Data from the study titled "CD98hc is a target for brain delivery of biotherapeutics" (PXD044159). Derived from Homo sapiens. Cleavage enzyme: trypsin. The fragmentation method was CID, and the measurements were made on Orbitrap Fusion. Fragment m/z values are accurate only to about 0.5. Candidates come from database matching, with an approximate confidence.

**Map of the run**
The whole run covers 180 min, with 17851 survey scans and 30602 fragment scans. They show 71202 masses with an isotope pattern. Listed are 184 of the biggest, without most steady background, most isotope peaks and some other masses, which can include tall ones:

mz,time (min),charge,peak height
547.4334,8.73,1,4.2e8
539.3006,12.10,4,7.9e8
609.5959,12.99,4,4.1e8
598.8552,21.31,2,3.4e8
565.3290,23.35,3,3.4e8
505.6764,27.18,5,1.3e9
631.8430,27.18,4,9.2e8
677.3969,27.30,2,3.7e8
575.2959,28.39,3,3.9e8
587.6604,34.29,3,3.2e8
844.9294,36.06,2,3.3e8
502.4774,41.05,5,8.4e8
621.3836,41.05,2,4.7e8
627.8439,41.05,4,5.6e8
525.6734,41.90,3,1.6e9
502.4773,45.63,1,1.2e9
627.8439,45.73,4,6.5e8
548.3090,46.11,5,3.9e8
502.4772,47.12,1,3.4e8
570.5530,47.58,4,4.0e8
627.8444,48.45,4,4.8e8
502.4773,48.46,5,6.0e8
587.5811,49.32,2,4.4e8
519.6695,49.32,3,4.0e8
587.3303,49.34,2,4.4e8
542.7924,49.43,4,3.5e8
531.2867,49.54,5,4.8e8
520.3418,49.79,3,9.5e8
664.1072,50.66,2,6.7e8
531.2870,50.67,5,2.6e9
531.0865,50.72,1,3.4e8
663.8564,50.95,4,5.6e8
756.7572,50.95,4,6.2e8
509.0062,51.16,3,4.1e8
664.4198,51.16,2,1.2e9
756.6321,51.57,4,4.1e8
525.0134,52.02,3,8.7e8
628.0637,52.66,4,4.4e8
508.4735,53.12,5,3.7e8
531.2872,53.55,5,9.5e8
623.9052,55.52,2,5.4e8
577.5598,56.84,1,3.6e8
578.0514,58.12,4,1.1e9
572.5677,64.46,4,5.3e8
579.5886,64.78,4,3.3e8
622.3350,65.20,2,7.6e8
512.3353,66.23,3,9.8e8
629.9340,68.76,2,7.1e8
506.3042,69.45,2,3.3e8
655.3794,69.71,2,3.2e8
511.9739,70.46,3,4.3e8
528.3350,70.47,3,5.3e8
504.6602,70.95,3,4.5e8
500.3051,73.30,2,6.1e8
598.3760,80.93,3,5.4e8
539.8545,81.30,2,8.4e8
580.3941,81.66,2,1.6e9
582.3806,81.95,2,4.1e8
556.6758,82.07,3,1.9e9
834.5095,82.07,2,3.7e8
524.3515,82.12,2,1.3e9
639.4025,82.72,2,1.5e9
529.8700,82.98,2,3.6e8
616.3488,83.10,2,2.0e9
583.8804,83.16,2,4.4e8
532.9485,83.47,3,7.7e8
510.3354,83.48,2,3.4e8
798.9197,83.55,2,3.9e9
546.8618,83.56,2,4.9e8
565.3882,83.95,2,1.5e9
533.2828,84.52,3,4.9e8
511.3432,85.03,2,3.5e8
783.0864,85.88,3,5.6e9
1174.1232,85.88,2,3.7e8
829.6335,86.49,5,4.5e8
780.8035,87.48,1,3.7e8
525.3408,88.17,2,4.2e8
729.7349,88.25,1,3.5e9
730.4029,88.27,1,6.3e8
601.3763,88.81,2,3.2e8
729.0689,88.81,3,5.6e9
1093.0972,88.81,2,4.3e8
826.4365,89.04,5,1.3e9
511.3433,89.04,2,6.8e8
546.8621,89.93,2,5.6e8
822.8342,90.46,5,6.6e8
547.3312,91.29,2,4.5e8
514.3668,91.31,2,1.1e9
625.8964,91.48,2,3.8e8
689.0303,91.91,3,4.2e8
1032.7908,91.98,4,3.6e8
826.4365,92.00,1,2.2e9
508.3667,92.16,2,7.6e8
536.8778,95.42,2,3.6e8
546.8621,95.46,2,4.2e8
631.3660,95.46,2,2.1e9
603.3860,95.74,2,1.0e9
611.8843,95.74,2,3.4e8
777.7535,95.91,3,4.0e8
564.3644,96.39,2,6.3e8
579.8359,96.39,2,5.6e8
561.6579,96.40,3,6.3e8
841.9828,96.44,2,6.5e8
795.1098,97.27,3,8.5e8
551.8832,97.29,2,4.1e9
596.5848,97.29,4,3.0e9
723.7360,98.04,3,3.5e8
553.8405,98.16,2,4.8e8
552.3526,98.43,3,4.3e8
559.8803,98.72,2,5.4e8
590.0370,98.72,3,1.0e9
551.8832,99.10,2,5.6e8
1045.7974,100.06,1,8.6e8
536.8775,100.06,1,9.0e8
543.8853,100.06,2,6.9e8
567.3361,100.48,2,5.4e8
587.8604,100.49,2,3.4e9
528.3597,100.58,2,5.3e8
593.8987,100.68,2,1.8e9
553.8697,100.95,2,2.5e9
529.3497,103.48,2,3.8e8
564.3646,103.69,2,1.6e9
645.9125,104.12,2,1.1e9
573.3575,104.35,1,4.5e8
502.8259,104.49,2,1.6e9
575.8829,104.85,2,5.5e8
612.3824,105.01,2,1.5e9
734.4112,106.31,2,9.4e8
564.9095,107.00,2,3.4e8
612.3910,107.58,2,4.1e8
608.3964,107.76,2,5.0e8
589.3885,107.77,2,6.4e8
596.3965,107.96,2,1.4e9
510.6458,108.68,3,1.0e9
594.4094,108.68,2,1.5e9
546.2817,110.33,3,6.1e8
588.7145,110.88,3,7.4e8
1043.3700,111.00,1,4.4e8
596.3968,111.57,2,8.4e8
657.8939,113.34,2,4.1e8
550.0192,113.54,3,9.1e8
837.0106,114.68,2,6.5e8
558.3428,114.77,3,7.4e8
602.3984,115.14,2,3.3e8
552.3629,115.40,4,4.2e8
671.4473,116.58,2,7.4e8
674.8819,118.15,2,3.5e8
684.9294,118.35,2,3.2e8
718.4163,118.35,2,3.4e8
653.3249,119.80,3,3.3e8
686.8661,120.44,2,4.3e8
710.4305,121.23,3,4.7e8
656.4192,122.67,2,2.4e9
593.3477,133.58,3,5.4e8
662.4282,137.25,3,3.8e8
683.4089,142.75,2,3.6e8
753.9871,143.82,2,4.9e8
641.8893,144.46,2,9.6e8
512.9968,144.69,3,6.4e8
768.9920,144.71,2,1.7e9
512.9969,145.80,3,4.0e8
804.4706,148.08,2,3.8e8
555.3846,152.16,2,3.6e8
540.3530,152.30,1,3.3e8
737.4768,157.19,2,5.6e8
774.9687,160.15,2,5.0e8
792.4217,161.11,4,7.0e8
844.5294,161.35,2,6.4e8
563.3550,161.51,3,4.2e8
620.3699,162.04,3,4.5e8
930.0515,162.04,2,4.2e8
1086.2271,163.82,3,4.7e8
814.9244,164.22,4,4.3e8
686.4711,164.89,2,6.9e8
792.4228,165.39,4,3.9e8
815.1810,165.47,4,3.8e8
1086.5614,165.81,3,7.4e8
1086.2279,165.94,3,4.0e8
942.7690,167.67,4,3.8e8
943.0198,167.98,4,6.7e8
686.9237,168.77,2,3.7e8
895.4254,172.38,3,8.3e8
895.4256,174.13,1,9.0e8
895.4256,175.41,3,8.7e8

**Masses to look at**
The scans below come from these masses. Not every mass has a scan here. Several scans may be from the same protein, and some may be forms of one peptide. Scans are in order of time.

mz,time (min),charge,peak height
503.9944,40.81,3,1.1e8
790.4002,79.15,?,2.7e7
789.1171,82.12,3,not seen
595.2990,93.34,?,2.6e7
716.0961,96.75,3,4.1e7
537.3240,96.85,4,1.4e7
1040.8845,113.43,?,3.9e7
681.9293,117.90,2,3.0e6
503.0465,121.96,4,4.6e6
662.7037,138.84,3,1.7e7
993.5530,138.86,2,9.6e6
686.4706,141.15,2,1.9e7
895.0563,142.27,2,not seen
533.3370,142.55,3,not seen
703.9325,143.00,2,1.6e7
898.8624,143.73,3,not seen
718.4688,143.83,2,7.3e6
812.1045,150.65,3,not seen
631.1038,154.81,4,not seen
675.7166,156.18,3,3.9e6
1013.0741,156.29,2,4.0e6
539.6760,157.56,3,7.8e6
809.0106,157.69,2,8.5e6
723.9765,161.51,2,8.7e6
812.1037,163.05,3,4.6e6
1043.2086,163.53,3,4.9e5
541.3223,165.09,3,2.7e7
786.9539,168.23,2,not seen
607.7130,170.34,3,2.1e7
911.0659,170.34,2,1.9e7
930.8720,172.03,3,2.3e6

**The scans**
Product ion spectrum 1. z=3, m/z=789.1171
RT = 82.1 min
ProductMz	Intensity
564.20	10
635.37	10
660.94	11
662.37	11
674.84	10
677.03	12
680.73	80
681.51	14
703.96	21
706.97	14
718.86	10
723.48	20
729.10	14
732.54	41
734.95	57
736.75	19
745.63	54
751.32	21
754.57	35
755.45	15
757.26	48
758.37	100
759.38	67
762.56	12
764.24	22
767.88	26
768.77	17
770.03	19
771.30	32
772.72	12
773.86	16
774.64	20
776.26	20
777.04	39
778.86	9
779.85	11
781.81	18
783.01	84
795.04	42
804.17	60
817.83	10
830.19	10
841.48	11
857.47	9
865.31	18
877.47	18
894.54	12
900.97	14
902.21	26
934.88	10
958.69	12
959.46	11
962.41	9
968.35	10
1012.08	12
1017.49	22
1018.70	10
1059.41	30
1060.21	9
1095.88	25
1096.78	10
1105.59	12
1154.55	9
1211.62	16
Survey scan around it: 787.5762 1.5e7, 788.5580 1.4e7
Call: (tmt)-RQPC(cam)VQALSHTVPVWK(tmt) at M+1
Match confidence: 0.98
Runners-up: n/a
From: Multiple epidermal growth factor-like domains protein 6 (MEGF6, O75095)
Annotation: 758.37 is y4, 857.47 is y5, 958.69 is y6, 877.47 is y13^2+, 771.30 is b4, 635.37 is b9^2+, 703.96 is b10^2+, 754.57 is b11^2+, 804.17 is b12^2+, 902.21 is b14^2+, 795.04 is b12-18^2+, 783.01 is precursor-18^3+

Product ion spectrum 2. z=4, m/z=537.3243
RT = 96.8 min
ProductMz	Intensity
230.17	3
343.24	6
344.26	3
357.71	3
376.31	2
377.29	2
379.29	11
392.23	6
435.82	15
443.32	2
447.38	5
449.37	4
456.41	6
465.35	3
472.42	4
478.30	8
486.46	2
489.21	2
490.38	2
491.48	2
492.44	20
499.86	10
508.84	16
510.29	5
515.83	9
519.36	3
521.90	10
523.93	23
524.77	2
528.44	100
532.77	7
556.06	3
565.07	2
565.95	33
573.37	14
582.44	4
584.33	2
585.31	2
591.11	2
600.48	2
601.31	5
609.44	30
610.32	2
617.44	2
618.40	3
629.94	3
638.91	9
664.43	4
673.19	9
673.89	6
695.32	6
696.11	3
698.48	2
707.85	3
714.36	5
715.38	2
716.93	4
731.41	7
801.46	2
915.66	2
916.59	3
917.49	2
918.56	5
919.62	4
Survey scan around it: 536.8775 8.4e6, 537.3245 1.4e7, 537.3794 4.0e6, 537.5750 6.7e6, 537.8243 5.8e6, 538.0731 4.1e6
Call: (tmt)-LVNGTSQSFIIRPQK(tmt)
Match confidence: 0.99
Runners-up: n/a
From: Focal adhesion kinase 1 (PTK2, Q05397)
Annotation: 376.31 is y1, 601.31 is y3, 379.29 is y4^2+, 435.82 is y5^2+, 492.44 is y6^2+, 565.95 is y7^2+, 609.44 is y8^2+, 673.19 is y9^2+, 716.93 is y10^2+, 478.30 is y10^3+, 343.24 is b1, 714.36 is b5, 801.46 is b6, 508.84 is b8^2+, 638.91 is b10^2+, 499.86 is b8-18^2+, 573.37 is b9-18^2+, 528.44 is a3, 715.38 is b5 M+1

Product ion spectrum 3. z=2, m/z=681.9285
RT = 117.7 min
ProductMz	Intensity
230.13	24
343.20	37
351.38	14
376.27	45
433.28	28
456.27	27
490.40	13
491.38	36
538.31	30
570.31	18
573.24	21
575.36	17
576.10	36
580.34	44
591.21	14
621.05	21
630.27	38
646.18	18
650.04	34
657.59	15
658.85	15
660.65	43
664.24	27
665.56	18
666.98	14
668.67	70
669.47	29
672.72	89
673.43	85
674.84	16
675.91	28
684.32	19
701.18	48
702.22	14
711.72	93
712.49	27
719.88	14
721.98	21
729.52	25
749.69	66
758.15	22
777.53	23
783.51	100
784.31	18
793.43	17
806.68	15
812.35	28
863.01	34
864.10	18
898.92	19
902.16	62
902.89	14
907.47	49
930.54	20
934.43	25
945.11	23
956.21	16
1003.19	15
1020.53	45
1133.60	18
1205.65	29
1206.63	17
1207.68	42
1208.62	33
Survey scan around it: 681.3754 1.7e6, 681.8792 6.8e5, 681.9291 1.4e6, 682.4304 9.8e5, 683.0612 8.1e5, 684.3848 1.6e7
Call: (tmt)-LINNVFGK(tmt)
Match confidence: 0.99
Runners-up: n/a
From: Ras-related and estrogen-regulated growth inhibitor-like protein (RERGL, Q9H628)
Annotation: 376.27 is y1, 433.28 is y2, 580.34 is y3, 793.43 is y5, 907.47 is y6, 1020.53 is y7, 343.20 is b1, 456.27 is b2, 570.31 is b3, 684.32 is b4, 783.51 is b5, 930.54 is b6, 672.72 is precursor-18^2+

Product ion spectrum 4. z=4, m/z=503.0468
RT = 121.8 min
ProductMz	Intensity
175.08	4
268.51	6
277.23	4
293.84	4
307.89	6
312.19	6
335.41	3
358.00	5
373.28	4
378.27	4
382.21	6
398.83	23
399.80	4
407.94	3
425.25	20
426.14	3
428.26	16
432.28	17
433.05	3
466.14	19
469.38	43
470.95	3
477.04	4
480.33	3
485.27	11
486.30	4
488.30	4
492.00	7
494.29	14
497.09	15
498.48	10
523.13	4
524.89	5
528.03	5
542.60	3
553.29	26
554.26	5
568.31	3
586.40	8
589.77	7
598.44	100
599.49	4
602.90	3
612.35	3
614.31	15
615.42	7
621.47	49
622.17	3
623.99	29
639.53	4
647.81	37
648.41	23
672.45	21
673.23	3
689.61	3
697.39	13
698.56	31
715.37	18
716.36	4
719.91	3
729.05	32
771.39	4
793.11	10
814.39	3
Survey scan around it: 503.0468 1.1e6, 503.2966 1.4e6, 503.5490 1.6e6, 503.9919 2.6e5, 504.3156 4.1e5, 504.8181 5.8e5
Call: (tmt)-VVWTVFREPIQLHR
Match confidence: 0.99
Runners-up: n/a
From: Carbonic anhydrase 4 (CA4, P22748)
Annotation: 175.08 is y1, 312.19 is y2, 425.25 is y3, 553.29 is y4, 524.89 is y8^2+, 598.44 is y9^2+, 647.81 is y10^2+, 432.28 is y10^3+, 698.56 is y11^2+, 466.14 is y11^3+, 428.26 is b2, 614.31 is b3, 715.37 is b4, 814.39 is b5, 623.99 is b8^2+, 672.45 is b9^2+, 729.05 is b10^2+, 793.11 is b11^2+, 697.39 is b4-18, 586.40 is a3, 498.48 is precursor-18^4+, 426.14 is y3 M+1, 554.26 is y4 M+1, 615.42 is b3 M+1, 716.36 is b4 M+1

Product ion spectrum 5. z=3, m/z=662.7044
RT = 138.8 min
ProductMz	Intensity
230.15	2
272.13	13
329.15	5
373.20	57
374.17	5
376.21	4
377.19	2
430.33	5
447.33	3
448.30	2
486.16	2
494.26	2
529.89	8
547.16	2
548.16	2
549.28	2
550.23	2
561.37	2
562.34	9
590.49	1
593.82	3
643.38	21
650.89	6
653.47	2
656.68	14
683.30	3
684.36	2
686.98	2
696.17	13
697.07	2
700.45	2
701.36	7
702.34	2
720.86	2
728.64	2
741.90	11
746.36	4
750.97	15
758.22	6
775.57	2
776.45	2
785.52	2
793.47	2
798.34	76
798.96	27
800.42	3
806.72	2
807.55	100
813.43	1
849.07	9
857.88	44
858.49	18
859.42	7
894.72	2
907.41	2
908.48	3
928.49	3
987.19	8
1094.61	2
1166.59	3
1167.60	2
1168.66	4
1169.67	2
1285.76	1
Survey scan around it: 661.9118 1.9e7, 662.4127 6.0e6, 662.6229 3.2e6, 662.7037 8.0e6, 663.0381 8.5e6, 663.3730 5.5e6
Call: (tmt)-SWATAIQAQVNTLTPR
Match confidence: 0.99
Runners-up: n/a
From: Alpha-1-syntrophin (SNTA1, Q13424)
Annotation: 272.13 is y2, 373.20 is y3, 701.36 is y6, 800.42 is y7, 928.49 is y8, 746.36 is b5, 529.89 is b8^2+, 593.82 is b9^2+, 1285.76 is b10, 643.38 is b10^2+, 700.45 is b11^2+, 750.97 is b12^2+, 807.55 is b13^2+, 857.88 is b14^2+, 683.30 is y6-18, 1168.66 is b9-18, 741.90 is b12-18^2+, 798.34 is b13-18^2+, 849.07 is b14-18^2+, 374.17 is y3 M+1, 702.34 is y6 M+1, 1169.67 is b9-18 M+1

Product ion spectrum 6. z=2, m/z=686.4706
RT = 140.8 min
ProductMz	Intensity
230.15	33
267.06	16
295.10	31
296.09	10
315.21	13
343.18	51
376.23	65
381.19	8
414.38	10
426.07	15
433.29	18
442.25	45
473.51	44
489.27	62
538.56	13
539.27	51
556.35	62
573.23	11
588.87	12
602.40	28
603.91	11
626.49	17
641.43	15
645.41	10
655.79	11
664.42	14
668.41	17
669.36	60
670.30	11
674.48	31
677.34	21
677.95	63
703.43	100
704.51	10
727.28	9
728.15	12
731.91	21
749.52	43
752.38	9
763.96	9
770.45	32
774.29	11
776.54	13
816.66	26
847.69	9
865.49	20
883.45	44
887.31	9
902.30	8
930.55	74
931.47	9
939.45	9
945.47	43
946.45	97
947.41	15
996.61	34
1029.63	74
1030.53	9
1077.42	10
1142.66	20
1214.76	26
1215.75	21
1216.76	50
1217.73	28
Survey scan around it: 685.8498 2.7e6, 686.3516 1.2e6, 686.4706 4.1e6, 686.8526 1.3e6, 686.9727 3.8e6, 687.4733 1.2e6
Call: (tmt)-LVNITIIK(tmt)
Match confidence: 0.65
Runners-up: (tmt)-IVNITILK(tmt) [0.35]
From: Integrin beta-4 (ITGB4, P16144) (or a close relative)
Annotation for the first candidate: 376.23 is y1, 489.27 is y2, 602.40 is y3, 703.43 is y4, 816.66 is y5, 930.55 is y6, 1029.63 is y7, 343.18 is b1, 442.25 is b2, 556.35 is b3, 669.36 is b4, 770.45 is b5, 883.45 is b6, 996.61 is b7, 539.27 is b3-17, 752.38 is b5-18, 865.49 is b6-18, 315.21 is a1, 414.38 is a2, 641.43 is a4, 677.34 is precursor-18^2+, 670.30 is b4 M+1, 704.51 is y4 M+1, 931.47 is y6 M+1, 1030.53 is y7 M+1

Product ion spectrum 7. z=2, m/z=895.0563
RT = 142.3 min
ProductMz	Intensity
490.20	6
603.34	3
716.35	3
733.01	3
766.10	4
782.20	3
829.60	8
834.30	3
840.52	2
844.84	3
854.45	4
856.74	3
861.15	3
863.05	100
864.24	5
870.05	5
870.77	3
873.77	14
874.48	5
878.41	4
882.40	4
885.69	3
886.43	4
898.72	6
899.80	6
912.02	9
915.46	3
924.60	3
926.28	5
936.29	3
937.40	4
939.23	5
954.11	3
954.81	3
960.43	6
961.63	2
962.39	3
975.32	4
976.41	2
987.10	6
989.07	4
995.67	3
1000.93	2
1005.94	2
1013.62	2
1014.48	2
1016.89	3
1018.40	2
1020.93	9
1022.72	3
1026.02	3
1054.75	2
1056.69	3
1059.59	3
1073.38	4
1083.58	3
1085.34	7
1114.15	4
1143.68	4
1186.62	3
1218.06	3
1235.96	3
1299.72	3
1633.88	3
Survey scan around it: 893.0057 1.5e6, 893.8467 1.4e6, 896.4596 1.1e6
Call: (tmt)-AVM(ox)VSNILLINK(tmt)
Match confidence: 0.90
Runners-up: n/a
From: Guanine deaminase (GDA, Q9Y2T3)
Annotation: 490.20 is y2, 603.34 is y3, 716.35 is y4, 829.60 is y5, 1056.69 is y7, 1143.68 is y8, 960.43 is b7, 1186.62 is b9, 1299.72 is b10, 924.60 is y6-18, 961.63 is b7 M+1

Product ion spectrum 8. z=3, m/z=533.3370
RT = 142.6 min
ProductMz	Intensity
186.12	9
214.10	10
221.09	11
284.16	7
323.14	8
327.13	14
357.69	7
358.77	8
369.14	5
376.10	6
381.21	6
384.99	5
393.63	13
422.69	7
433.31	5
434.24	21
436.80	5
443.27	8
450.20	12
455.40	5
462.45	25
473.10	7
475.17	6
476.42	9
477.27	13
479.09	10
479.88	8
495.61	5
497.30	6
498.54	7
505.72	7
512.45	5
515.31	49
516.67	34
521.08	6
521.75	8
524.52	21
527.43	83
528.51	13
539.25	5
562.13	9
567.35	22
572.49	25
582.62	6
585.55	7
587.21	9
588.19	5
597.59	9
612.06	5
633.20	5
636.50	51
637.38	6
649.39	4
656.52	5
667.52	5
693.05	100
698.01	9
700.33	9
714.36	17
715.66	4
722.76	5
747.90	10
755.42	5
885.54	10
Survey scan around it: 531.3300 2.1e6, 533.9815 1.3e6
Call: NVIQSVLQAIRK(tmt)
Match confidence: 0.99
Runners-up: n/a
From: Cytoplasmic FMR1-interacting protein 1 (CYFIP1, Q7L576)
Annotation: 572.49 is y8^2+, 636.50 is y9^2+, 693.05 is y10^2+, 462.45 is y10^3+, 214.10 is b2, 327.13 is b3, 455.40 is b4, 477.27 is b9^2+, 612.06 is b11^2+, 515.31 is y2-17, 186.12 is a2, 527.43 is precursor-18^3+

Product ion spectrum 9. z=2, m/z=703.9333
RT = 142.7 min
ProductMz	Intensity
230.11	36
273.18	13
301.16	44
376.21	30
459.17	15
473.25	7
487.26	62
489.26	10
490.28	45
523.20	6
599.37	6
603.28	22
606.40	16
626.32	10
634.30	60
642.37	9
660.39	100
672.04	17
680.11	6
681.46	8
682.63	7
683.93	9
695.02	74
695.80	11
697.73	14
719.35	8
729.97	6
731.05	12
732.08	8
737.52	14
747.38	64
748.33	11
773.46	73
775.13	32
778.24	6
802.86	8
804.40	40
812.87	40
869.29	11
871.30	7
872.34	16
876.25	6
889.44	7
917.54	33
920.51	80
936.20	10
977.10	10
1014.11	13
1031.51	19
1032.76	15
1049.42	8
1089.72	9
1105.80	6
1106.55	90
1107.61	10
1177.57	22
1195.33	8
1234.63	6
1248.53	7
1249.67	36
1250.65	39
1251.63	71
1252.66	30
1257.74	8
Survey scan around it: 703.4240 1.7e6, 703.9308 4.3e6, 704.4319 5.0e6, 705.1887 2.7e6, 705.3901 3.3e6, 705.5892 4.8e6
Call: (tmt)-AWFLGLNK(tmt)
Match confidence: 0.99
Runners-up: n/a
From: Fibroblast growth factor 14 (FGF14, Q92915) (or a close relative)
Annotation: 376.21 is y1, 490.28 is y2, 603.28 is y3, 660.39 is y4, 773.46 is y5, 920.51 is y6, 1106.55 is y7, 301.16 is b1, 487.26 is b2, 634.30 is b3, 747.38 is b4, 804.40 is b5, 917.54 is b6, 1031.51 is b7, 473.25 is y2-17, 642.37 is y4-18, 273.18 is a1, 459.17 is a2, 606.40 is a3, 719.35 is a4, 889.44 is a6, 695.02 is precursor-18^2+, 748.33 is b4 M+1, 1107.61 is y7 M+1

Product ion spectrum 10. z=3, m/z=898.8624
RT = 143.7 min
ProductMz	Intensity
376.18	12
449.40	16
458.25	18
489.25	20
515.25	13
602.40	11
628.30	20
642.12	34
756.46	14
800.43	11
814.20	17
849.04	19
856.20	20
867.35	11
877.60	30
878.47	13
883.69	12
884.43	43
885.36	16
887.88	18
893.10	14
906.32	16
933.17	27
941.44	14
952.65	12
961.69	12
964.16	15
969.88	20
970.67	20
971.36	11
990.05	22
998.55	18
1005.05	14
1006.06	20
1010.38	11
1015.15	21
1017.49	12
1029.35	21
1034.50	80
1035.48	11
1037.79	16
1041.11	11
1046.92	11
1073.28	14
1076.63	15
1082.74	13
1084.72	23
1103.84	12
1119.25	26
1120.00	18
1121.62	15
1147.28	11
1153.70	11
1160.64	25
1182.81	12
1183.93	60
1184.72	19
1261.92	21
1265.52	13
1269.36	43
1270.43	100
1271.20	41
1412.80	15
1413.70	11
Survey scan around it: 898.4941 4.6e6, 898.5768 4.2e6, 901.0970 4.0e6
Call: (tmt)-VEGLGAGAGGAGRPFGLTPPTILK(tmt)
Match confidence: 0.99
Runners-up: n/a
From: SH3 and multiple ankyrin repeat domains protein 3 (SHANK3, Q9BYB0)
Annotation: 376.18 is y1, 489.25 is y2, 602.40 is y3, 800.43 is y5, 449.40 is y6^2+, 1412.80 is y11, 877.60 is y15^2+, 906.32 is y16^2+, 969.88 is y18^2+, 1006.06 is y19^2+, 1034.50 is y20^2+, 1119.25 is y22^2+, 1183.93 is y23^2+, 458.25 is b2, 515.25 is b3, 628.30 is b4, 756.46 is b6, 884.43 is b8, 642.12 is b13^2+, 1046.92 is b21^2+, 1103.84 is b22^2+, 849.04 is b17^2+ or y14^2+, 941.44 is b9 or y17^2+, 998.55 is y7 or b10, 893.10 is precursor-18^3+, 885.36 is b8 M+1, 1413.70 is y11 M+1

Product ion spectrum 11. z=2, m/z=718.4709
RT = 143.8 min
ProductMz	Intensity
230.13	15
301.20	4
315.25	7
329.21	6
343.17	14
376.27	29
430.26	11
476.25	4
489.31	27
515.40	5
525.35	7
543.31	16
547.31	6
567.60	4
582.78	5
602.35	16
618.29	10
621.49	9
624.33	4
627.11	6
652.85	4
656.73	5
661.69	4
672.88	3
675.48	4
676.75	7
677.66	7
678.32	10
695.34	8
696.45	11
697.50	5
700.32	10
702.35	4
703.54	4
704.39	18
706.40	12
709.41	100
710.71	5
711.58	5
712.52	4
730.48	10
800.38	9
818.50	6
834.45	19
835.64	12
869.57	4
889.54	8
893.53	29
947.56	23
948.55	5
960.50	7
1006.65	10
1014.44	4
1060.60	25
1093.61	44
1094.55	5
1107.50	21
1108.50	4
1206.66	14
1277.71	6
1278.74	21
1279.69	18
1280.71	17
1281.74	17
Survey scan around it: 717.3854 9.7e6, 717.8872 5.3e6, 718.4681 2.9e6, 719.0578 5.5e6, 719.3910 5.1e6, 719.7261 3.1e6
Call: (tmt)-ISIYQIIK(tmt)
Match confidence: 0.99
Runners-up: n/a
From: Bone morphogenetic protein 5 (BMP5, P22003)
Annotation: 376.27 is y1, 489.31 is y2, 602.35 is y3, 730.48 is y4, 893.53 is y5, 1006.65 is y6, 1093.61 is y7, 547.31 is y7^2+, 343.17 is b1, 430.26 is b2, 543.31 is b3, 706.40 is b4, 834.45 is b5, 947.56 is b6, 1060.60 is b7, 525.35 is b3-18, 315.25 is a1, 515.40 is a3, 709.41 is precursor-18^2+, 835.64 is b5 M+1, 948.55 is b6 M+1, 1094.55 is y7 M+1

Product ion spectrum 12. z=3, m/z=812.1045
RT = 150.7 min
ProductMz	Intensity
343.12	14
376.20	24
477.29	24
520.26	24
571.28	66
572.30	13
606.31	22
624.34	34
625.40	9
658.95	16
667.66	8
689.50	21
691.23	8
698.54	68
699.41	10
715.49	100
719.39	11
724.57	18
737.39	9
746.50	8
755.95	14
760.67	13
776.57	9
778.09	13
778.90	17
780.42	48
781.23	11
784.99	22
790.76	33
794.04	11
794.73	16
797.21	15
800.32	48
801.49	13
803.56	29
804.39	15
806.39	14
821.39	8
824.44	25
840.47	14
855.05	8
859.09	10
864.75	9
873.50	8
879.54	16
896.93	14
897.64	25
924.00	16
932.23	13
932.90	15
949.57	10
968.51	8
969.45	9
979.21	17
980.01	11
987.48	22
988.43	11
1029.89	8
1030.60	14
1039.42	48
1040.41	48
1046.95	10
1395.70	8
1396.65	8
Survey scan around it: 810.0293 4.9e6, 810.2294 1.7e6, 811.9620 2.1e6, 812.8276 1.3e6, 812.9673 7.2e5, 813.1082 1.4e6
Call: (tmt)-LPMPPNC(cam)PPTLYSLM(ox)TK(tmt)
Match confidence: 0.99
Runners-up: n/a
From: Focal adhesion kinase 1 (PTK2, Q05397)
Annotation: 376.20 is y1, 477.29 is y2, 624.34 is y3, 737.39 is y4, 824.44 is y5, 987.48 is y6, 1395.70 is y10, 698.54 is y10^2+, 778.90 is y11^2+, 932.90 is y14^2+, 1046.95 is y16^2+, 343.12 is b1, 571.28 is b3, 879.54 is b6, 1039.42 is b7, 724.57 is b11^2+, 1029.89 is b16^2+, 606.31 is y3-18, 719.39 is y4-18, 969.45 is y6-18, 689.50 is y10-18^2+, 658.95 is b10-18^2+, 715.49 is b11-18^2+, 840.47 is b13-18^2+, 896.93 is b14-18^2+, 572.30 is b3 M+1, 625.40 is y3 M+1, 988.43 is y6 M+1, 1396.65 is y10 M+1

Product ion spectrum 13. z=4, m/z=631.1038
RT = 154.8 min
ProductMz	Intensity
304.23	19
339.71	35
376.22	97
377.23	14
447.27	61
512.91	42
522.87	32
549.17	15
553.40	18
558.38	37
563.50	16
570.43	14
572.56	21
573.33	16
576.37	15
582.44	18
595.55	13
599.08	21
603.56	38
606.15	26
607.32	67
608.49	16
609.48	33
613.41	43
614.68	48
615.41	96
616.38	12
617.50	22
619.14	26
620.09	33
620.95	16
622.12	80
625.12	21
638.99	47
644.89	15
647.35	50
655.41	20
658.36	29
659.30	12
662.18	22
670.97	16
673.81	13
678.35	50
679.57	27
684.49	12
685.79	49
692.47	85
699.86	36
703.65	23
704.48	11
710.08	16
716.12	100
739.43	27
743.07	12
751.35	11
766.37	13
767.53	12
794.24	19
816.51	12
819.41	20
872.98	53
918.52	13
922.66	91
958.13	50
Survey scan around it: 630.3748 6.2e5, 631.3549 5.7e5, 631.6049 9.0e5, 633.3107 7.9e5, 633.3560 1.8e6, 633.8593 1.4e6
Call: (tmt)-VIAAATQC(cam)ALSTSQLVAC(cam)AK(tmt)
Match confidence: 0.99
Runners-up: n/a
From: Talin-2 (TLN2, Q9Y4G6)
Annotation: 376.22 is y1, 447.27 is y2, 607.32 is y3, 304.23 is y3^2+, 678.35 is y4, 339.71 is y4^2+, 553.40 is y8^2+, 647.35 is y10^2+, 739.43 is y12^2+, 819.41 is y13^2+, 655.41 is b5, 614.68 is b10^2+, 658.36 is b11^2+, 816.51 is b14^2+, 872.98 is b15^2+, 922.66 is b16^2+, 958.13 is b17^2+, 699.86 is b12-18^2+, 377.23 is y1 M+1, 608.49 is y3 M+1

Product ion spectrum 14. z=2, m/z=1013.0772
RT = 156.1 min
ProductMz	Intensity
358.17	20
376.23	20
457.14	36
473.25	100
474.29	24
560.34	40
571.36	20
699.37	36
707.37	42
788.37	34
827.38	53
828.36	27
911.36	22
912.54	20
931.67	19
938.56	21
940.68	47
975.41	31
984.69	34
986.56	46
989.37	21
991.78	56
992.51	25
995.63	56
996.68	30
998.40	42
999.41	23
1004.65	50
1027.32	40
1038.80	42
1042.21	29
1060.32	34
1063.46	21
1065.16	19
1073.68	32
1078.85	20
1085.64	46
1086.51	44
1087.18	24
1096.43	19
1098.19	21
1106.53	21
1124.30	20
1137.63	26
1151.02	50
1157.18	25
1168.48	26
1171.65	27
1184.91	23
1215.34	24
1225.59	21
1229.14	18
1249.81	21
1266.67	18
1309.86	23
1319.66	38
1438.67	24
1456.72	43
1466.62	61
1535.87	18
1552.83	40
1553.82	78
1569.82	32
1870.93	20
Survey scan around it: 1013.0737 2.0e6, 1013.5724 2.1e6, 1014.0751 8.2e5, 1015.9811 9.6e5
Call: (tmt)-QVIEQLSSGFFSPK(tmt)
Match confidence: 0.99
Runners-up: n/a
From: Glycogen phosphorylase, muscle form (PYGM, P11217)
Annotation: 376.23 is y1, 473.25 is y2, 560.34 is y3, 707.37 is y4, 911.36 is y6, 998.40 is y7, 1085.64 is y8, 358.17 is b1, 457.14 is b2, 699.37 is b4, 827.38 is b5, 940.68 is b6, 1027.32 is b7, 1171.65 is b9, 1552.83 is b12, 1438.67 is y11-17, 1096.43 is b8-18, 1535.87 is b12-17, 474.29 is y2 M+1, 828.36 is b5 M+1, 999.41 is y7 M+1

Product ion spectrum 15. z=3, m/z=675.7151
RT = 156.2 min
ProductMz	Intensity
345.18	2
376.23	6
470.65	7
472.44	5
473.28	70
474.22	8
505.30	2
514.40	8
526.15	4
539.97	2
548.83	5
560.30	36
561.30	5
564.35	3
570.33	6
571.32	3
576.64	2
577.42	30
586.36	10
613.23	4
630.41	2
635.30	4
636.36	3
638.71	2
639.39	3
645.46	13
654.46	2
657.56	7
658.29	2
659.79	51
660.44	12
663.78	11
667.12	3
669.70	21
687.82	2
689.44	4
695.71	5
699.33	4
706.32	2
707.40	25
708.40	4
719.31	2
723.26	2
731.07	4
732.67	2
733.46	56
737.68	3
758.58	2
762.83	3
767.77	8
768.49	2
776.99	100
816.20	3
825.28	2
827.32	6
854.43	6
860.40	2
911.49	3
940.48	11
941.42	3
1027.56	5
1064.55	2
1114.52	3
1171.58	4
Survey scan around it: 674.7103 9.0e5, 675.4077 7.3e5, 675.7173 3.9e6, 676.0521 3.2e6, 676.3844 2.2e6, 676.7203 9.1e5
Same neutral mass as scan 14, in a different charge state and at about the same time. Recurring here: that scan's b6, b7, b9, y1, y2, y3, y4 and y6.
Call: (tmt)-QVIEQLSSGFFSPK(tmt)
Match confidence: 0.99
Runners-up: n/a
From: Glycogen phosphorylase, muscle form (PYGM, P11217)
Annotation: 376.23 is y1, 473.28 is y2, 560.30 is y3, 707.40 is y4, 854.43 is y5, 911.49 is y6, 663.78 is y10^2+, 570.33 is b3, 699.33 is b4, 940.48 is b6, 1027.56 is b7, 514.40 is b7^2+, 1114.52 is b8, 1171.58 is b9, 586.36 is b9^2+, 659.79 is b10^2+, 733.46 is b11^2+, 776.99 is b12^2+, 689.44 is y4-18, 577.42 is b9-18^2+, 767.77 is b12-18^2+, 669.70 is precursor-18^3+, 474.22 is y2 M+1, 561.30 is y3 M+1, 571.32 is b3 M+1, 708.40 is y4 M+1, 941.42 is b6 M+1

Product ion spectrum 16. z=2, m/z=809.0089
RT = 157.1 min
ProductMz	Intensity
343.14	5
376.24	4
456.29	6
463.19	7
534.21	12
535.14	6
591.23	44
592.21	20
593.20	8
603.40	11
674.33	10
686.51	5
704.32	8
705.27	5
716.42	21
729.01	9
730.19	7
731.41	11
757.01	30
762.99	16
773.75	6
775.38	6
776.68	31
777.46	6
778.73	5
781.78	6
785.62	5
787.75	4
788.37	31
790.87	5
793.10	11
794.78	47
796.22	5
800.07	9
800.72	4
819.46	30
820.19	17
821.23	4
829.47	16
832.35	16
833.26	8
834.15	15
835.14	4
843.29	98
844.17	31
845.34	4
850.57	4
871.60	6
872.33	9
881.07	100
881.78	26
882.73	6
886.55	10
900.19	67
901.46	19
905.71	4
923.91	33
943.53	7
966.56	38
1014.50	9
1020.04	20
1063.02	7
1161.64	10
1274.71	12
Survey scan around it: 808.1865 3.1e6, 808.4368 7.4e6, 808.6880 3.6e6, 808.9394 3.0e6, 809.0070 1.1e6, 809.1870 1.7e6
Call: (tmt)-IIFIIGGPGSGK(tmt)
Match confidence: 0.90
Runners-up: n/a
From: Adenylate kinase isoenzyme 5 (AK5, Q9Y6K8)
Annotation: 376.24 is y1, 674.33 is y5, 731.41 is y6, 788.37 is y7, 901.46 is y8, 1014.50 is y9, 1161.64 is y10, 1274.71 is y11, 343.14 is b1, 456.29 is b2, 603.40 is b3, 716.42 is b4, 829.47 is b5, 886.55 is b6, 943.53 is b7, 800.07 is precursor-18^2+

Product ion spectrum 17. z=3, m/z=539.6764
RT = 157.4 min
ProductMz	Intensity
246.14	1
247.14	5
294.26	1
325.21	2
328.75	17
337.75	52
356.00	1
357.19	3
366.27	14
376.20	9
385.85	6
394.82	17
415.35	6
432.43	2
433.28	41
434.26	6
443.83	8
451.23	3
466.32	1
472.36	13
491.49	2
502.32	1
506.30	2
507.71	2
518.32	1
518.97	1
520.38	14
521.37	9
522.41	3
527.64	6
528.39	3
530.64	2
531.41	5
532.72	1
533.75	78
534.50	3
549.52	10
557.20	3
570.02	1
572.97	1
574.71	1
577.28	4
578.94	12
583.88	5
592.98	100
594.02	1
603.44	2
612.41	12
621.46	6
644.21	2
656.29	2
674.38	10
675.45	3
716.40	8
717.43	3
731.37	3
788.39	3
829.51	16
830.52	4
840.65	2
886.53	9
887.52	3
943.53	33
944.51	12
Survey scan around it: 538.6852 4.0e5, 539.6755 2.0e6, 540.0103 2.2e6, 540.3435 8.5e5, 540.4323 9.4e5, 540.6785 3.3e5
Same neutral mass as scan 16, in a different charge state and at about the same time. The peaks in common include that scan's b4, b5, b6, b7, y1, y5, y6 and y7.
Call: (tmt)-IIFIIGGPGSGK(tmt)
Match confidence: 0.99
Runners-up: n/a
From: Adenylate kinase isoenzyme 5 (AK5, Q9Y6K8)
Annotation: 376.20 is y1, 433.28 is y2, 520.38 is y3, 577.28 is y4, 674.38 is y5, 337.75 is y5^2+, 731.37 is y6, 366.27 is y6^2+, 788.39 is y7, 394.82 is y7^2+, 451.23 is y8^2+, 603.44 is b3, 716.40 is b4, 829.51 is b5, 886.53 is b6, 443.83 is b6^2+, 943.53 is b7, 472.36 is b7^2+, 549.52 is b9^2+, 592.98 is b10^2+, 621.46 is b11^2+, 357.19 is y6-18^2+, 583.88 is b10-18^2+, 612.41 is b11-18^2+, 533.75 is precursor-18^3+, 434.26 is y2 M+1, 675.45 is y5 M+1, 717.43 is b4 M+1, 830.52 is b5 M+1, 887.52 is b6 M+1, 944.51 is b7 M+1

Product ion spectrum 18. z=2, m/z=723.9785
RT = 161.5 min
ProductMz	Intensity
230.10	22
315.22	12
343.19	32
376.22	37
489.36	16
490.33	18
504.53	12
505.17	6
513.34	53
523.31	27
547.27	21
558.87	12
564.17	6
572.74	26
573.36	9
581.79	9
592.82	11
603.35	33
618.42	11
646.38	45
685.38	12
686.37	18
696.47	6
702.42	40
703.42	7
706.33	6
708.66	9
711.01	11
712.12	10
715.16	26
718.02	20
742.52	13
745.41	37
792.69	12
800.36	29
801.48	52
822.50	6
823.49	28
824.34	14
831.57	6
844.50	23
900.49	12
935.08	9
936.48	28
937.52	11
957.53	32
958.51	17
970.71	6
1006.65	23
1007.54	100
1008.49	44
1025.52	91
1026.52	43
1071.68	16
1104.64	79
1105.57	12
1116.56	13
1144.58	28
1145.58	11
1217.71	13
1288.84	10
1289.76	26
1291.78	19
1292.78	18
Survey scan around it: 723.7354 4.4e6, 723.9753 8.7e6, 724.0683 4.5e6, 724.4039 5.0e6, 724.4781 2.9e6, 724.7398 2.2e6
Call: (tmt)-LGFVVGRLK(tmt)
Match confidence: 0.98
Runners-up: n/a
From: 5-taurinomethyluridine-[tRNA] synthase subunit MTO1, mitochondrial (MTO1, Q9Y2Z2)
Annotation: 376.22 is y1, 489.36 is y2, 702.42 is y4, 801.48 is y5, 900.49 is y6, 1104.64 is y8, 343.19 is b1, 547.27 is b3, 646.38 is b4, 745.41 is b5, 1071.68 is b8, 685.38 is y4-17, 315.22 is a1, 715.16 is precursor-18^2+, 703.42 is y4 M+1, 1105.57 is y8 M+1

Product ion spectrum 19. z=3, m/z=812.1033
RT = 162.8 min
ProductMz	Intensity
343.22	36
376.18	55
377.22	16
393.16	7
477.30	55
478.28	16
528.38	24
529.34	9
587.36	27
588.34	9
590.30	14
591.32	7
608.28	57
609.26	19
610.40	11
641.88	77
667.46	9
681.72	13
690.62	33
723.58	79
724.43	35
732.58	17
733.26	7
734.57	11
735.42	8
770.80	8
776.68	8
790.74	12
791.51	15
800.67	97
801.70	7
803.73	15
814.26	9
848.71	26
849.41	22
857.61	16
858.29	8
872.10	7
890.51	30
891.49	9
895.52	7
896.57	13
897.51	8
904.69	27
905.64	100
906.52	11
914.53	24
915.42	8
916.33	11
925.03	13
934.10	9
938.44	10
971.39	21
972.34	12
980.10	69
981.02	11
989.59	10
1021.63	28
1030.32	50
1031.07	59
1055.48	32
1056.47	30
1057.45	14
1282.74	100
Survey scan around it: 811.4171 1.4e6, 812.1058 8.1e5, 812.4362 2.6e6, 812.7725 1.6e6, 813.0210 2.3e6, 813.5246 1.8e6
The same precursor as scan 12, but 12 min later. A modification may sit on another residue here, which would move the fragments between the two sites. Shared peaks include that scan's b1, b16^2+, y1 and y2.
Call: (tmt)-LPM(ox)PPNC(cam)PPTLYSLMTK(tmt)
Match confidence: 0.99
Runners-up: n/a
From: Focal adhesion kinase 1 (PTK2, Q05397)
Annotation: 376.18 is y1, 477.30 is y2, 608.28 is y3, 971.39 is y6, 1282.74 is y9, 641.88 is y9^2+, 690.62 is y10^2+, 770.80 is y11^2+, 343.22 is b1, 587.36 is b3, 895.52 is b6, 1055.48 is b7, 528.38 is b7^2+, 732.58 is b11^2+, 857.61 is b13^2+, 1030.32 is b16^2+, 590.30 is y3-18, 723.58 is b11-18^2+, 377.22 is y1 M+1, 478.28 is y2 M+1, 588.34 is b3 M+1, 609.26 is y3 M+1, 972.34 is y6 M+1

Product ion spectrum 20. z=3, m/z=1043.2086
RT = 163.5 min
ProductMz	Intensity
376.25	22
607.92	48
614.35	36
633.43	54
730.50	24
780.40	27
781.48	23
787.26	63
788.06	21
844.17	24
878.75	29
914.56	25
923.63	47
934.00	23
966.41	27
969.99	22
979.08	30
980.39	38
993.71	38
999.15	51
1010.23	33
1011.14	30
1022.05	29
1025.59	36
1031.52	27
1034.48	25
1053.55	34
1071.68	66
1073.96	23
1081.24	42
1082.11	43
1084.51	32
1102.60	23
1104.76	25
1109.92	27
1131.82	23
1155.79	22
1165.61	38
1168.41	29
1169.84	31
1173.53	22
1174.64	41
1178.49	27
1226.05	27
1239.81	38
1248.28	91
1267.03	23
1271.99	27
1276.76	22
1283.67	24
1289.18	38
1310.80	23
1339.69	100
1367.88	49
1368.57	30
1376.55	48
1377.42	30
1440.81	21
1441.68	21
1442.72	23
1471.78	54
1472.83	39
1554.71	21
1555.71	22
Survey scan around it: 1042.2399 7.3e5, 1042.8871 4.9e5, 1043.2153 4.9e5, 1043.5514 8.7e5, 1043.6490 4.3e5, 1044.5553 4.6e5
Call: (tmt)-TC(cam)AHLFTATINLNSAN(deam)DSWFGSLK(tmt)
Match confidence: 0.45
Runners-up: (tmt)-TC(cam)AHLFTATINLN(deam)SANDSWFGSLK(tmt) [0.35]; (tmt)-TC(cam)AHLFTATIN(deam)LNSANDSWFGSLK(tmt) [0.10]
From: Tight junction protein 2 (TJP2, Q9UDY2)
Annotation for the first candidate: 376.25 is y1, 633.43 is y4, 780.40 is y5, 966.41 is y6, 1053.55 is y7, 1168.41 is y8, 1283.67 is y9, 1441.68 is y11, 999.15 is y16^2+, 1034.48 is y17^2+, 1131.82 is b8, 730.50 is b11^2+, 787.26 is b12^2+, 844.17 is b13^2+, 980.39 is b16^2+, 1174.64 is b19^2+, 1248.28 is b20^2+, 1276.76 is b21^2+, 1376.55 is b23^2+, 1442.72 is b11-17, 1367.88 is b23-18^2+

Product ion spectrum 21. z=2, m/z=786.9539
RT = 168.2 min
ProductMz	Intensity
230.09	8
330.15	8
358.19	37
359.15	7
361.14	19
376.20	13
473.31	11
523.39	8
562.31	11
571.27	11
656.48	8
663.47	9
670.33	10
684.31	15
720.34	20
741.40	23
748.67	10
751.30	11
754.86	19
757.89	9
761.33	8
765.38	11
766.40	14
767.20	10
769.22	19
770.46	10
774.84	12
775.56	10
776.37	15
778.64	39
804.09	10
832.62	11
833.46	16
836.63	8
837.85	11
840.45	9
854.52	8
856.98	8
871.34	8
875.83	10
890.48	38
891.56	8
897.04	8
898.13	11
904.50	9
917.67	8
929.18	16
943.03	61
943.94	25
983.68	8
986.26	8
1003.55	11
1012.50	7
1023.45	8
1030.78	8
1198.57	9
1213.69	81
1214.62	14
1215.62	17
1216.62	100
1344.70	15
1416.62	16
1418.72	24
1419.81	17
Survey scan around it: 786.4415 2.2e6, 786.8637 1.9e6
Call: (tmt)-QPFMVAFFK(tmt)
Match confidence: 0.85
Runners-up: something unlisted [0.15]
From: Bone morphogenetic protein 5 (BMP5, P22003) (or a close relative)
Annotation: 376.20 is y1, 523.39 is y2, 670.33 is y3, 741.40 is y4, 840.45 is y5, 1215.62 is y8, 358.19 is b1, 832.62 is b5, 1198.57 is y8-17, 330.15 is a1

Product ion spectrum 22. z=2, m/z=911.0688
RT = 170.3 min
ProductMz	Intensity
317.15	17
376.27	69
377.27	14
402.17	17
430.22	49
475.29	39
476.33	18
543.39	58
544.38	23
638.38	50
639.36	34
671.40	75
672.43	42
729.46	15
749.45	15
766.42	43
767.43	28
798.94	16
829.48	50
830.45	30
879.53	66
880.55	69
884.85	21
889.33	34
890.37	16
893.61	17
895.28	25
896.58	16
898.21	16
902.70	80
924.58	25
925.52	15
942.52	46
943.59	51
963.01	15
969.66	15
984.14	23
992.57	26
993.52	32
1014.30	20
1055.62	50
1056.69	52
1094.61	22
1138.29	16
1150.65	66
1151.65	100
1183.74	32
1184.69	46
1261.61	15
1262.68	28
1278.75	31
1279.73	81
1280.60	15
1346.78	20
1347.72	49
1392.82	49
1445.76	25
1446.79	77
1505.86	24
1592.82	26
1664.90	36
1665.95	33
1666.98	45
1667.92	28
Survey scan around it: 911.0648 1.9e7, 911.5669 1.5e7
Call: (tmt)-SLLQGTILQYVK(tmt)
Match confidence: 0.99
Runners-up: n/a
From: Cytoplasmic FMR1-interacting protein 1 (CYFIP1, Q7L576) (or a close relative)
Annotation: 376.27 is y1, 475.29 is y2, 638.38 is y3, 766.42 is y4, 879.53 is y5, 992.57 is y6, 1150.65 is y8, 1278.75 is y9, 317.15 is b1, 430.22 is b2, 543.39 is b3, 671.40 is b4, 829.48 is b6, 942.52 is b7, 1055.62 is b8, 1183.74 is b9, 1346.78 is b10, 1445.76 is b11, 749.45 is y4-17, 1261.61 is y9-17, 924.58 is b7-18, 402.17 is a2, 377.27 is y1 M+1, 544.38 is b3 M+1, 672.43 is b4 M+1, 830.45 is b6 M+1

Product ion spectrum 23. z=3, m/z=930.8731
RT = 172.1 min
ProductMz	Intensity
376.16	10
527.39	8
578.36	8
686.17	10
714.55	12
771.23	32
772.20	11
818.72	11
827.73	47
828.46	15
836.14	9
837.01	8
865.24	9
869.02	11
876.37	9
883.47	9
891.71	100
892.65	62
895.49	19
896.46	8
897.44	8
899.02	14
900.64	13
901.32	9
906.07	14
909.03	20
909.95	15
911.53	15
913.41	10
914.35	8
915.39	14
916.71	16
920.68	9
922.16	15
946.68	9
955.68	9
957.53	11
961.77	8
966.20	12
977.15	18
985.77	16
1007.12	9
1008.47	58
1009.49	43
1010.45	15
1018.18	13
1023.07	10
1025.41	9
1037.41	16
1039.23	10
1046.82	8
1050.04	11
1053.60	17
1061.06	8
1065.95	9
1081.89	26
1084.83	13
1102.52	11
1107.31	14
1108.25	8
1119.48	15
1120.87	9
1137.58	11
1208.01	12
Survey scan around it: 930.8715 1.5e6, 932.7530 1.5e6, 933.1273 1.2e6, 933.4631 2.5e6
Call: (tmt)-K(tmt)GPNVVGPYGLLQPFADAMK(tmt) at M+1
Match confidence: 0.75
Runners-up: (tmt)-K(tmt)GPNVVGPYGLLQ(deam)PFADAMK(tmt) [0.10]; something unlisted [0.15]
From: NADH-ubiquinone oxidoreductase chain 1 (MT-ND1, P03886)
Annotation for the first candidate: 376.16 is y1, 578.36 is y3, 911.53 is y6, 1008.47 is y7, 869.02 is y14^2+, 1053.60 is b6, 527.39 is b6^2+, 714.55 is b10^2+, 771.23 is b11^2+, 827.73 is b12^2+, 891.71 is b13^2+, 1119.48 is y8-17, 1009.49 is y7 M+1

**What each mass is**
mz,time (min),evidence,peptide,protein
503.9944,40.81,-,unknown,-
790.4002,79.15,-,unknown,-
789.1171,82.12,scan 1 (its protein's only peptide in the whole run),(tmt)-RQPC(cam)VQALSHTVPVWK(tmt) at M+1,MEGF6 (rests on one peptide)
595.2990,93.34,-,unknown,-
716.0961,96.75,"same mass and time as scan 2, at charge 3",(tmt)-LVNGTSQSFIIRPQK(tmt),PTK2
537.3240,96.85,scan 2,(tmt)-LVNGTSQSFIIRPQK(tmt),PTK2
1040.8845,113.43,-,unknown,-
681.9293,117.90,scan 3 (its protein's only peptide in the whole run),(tmt)-LINNVFGK(tmt),RERGL (rests on one peptide)
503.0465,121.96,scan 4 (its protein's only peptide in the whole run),(tmt)-VVWTVFREPIQLHR,CA4 (rests on one peptide)
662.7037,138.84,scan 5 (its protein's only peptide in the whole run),(tmt)-SWATAIQAQVNTLTPR,SNTA1 (rests on one peptide)
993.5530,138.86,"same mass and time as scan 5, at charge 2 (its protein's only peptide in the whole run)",(tmt)-SWATAIQAQVNTLTPR,SNTA1 (rests on one peptide)
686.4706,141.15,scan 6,(tmt)-LVNITIIK(tmt) (I or L uncertain),ITGB4 (or a close relative)
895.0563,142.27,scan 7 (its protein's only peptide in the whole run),(tmt)-AVM(ox)VSNILLINK(tmt),GDA (rests on one peptide)
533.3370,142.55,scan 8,NVIQSVLQAIRK(tmt),CYFIP1
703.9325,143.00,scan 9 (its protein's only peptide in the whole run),(tmt)-AWFLGLNK(tmt),FGF14 (or a close relative) (rests on one peptide)
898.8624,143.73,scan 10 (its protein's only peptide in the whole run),(tmt)-VEGLGAGAGGAGRPFGLTPPTILK(tmt),SHANK3 (rests on one peptide)
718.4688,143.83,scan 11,(tmt)-ISIYQIIK(tmt),BMP5
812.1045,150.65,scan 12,(tmt)-LPMPPNC(cam)PPTLYSLM(ox)TK(tmt),PTK2
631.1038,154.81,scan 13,(tmt)-VIAAATQC(cam)ALSTSQLVAC(cam)AK(tmt),TLN2
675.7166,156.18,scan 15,(tmt)-QVIEQLSSGFFSPK(tmt),PYGM
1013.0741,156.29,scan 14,(tmt)-QVIEQLSSGFFSPK(tmt),PYGM
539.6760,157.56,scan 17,(tmt)-IIFIIGGPGSGK(tmt),AK5
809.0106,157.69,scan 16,(tmt)-IIFIIGGPGSGK(tmt),AK5
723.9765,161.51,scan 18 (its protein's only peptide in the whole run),(tmt)-LGFVVGRLK(tmt),MTO1 (rests on one peptide)
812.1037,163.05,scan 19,(tmt)-LPM(ox)PPNC(cam)PPTLYSLMTK(tmt),PTK2
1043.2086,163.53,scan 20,(tmt)-TC(cam)AHLFTATINLNSAN(deam)DSWFGSLK(tmt) (site uncertain),TJP2
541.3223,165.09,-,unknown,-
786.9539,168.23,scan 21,(tmt)-QPFMVAFFK(tmt),BMP5 (or a close relative)
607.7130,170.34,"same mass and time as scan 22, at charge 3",(tmt)-SLLQGTILQYVK(tmt),CYFIP1 (or a close relative)
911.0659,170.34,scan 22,(tmt)-SLLQGTILQYVK(tmt),CYFIP1 (or a close relative)
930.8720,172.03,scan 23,(tmt)-K(tmt)GPNVVGPYGLLQPFADAMK(tmt) at M+1 (uncertain),MT-ND1

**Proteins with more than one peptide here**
- Scans 2, 12 and 19: 2 peptides of Focal adhesion kinase 1 (PTK2, Q05397). These scans cover residues 350-364 and 641-657 of its 1052 residues.
- Scans 8 and 22: 2 peptides of Cytoplasmic FMR1-interacting protein 1 (CYFIP1, Q7L576). These scans cover residues 505-516 and 939-950 of its 1253 residues. 1 of the peptides could also come from a close relative.
- Scans 11 and 21: 2 peptides of Bone morphogenetic protein 5 (BMP5, P22003). These scans cover residues 216-223 and 298-306 of its 454 residues. 1 of the peptides could also come from a close relative.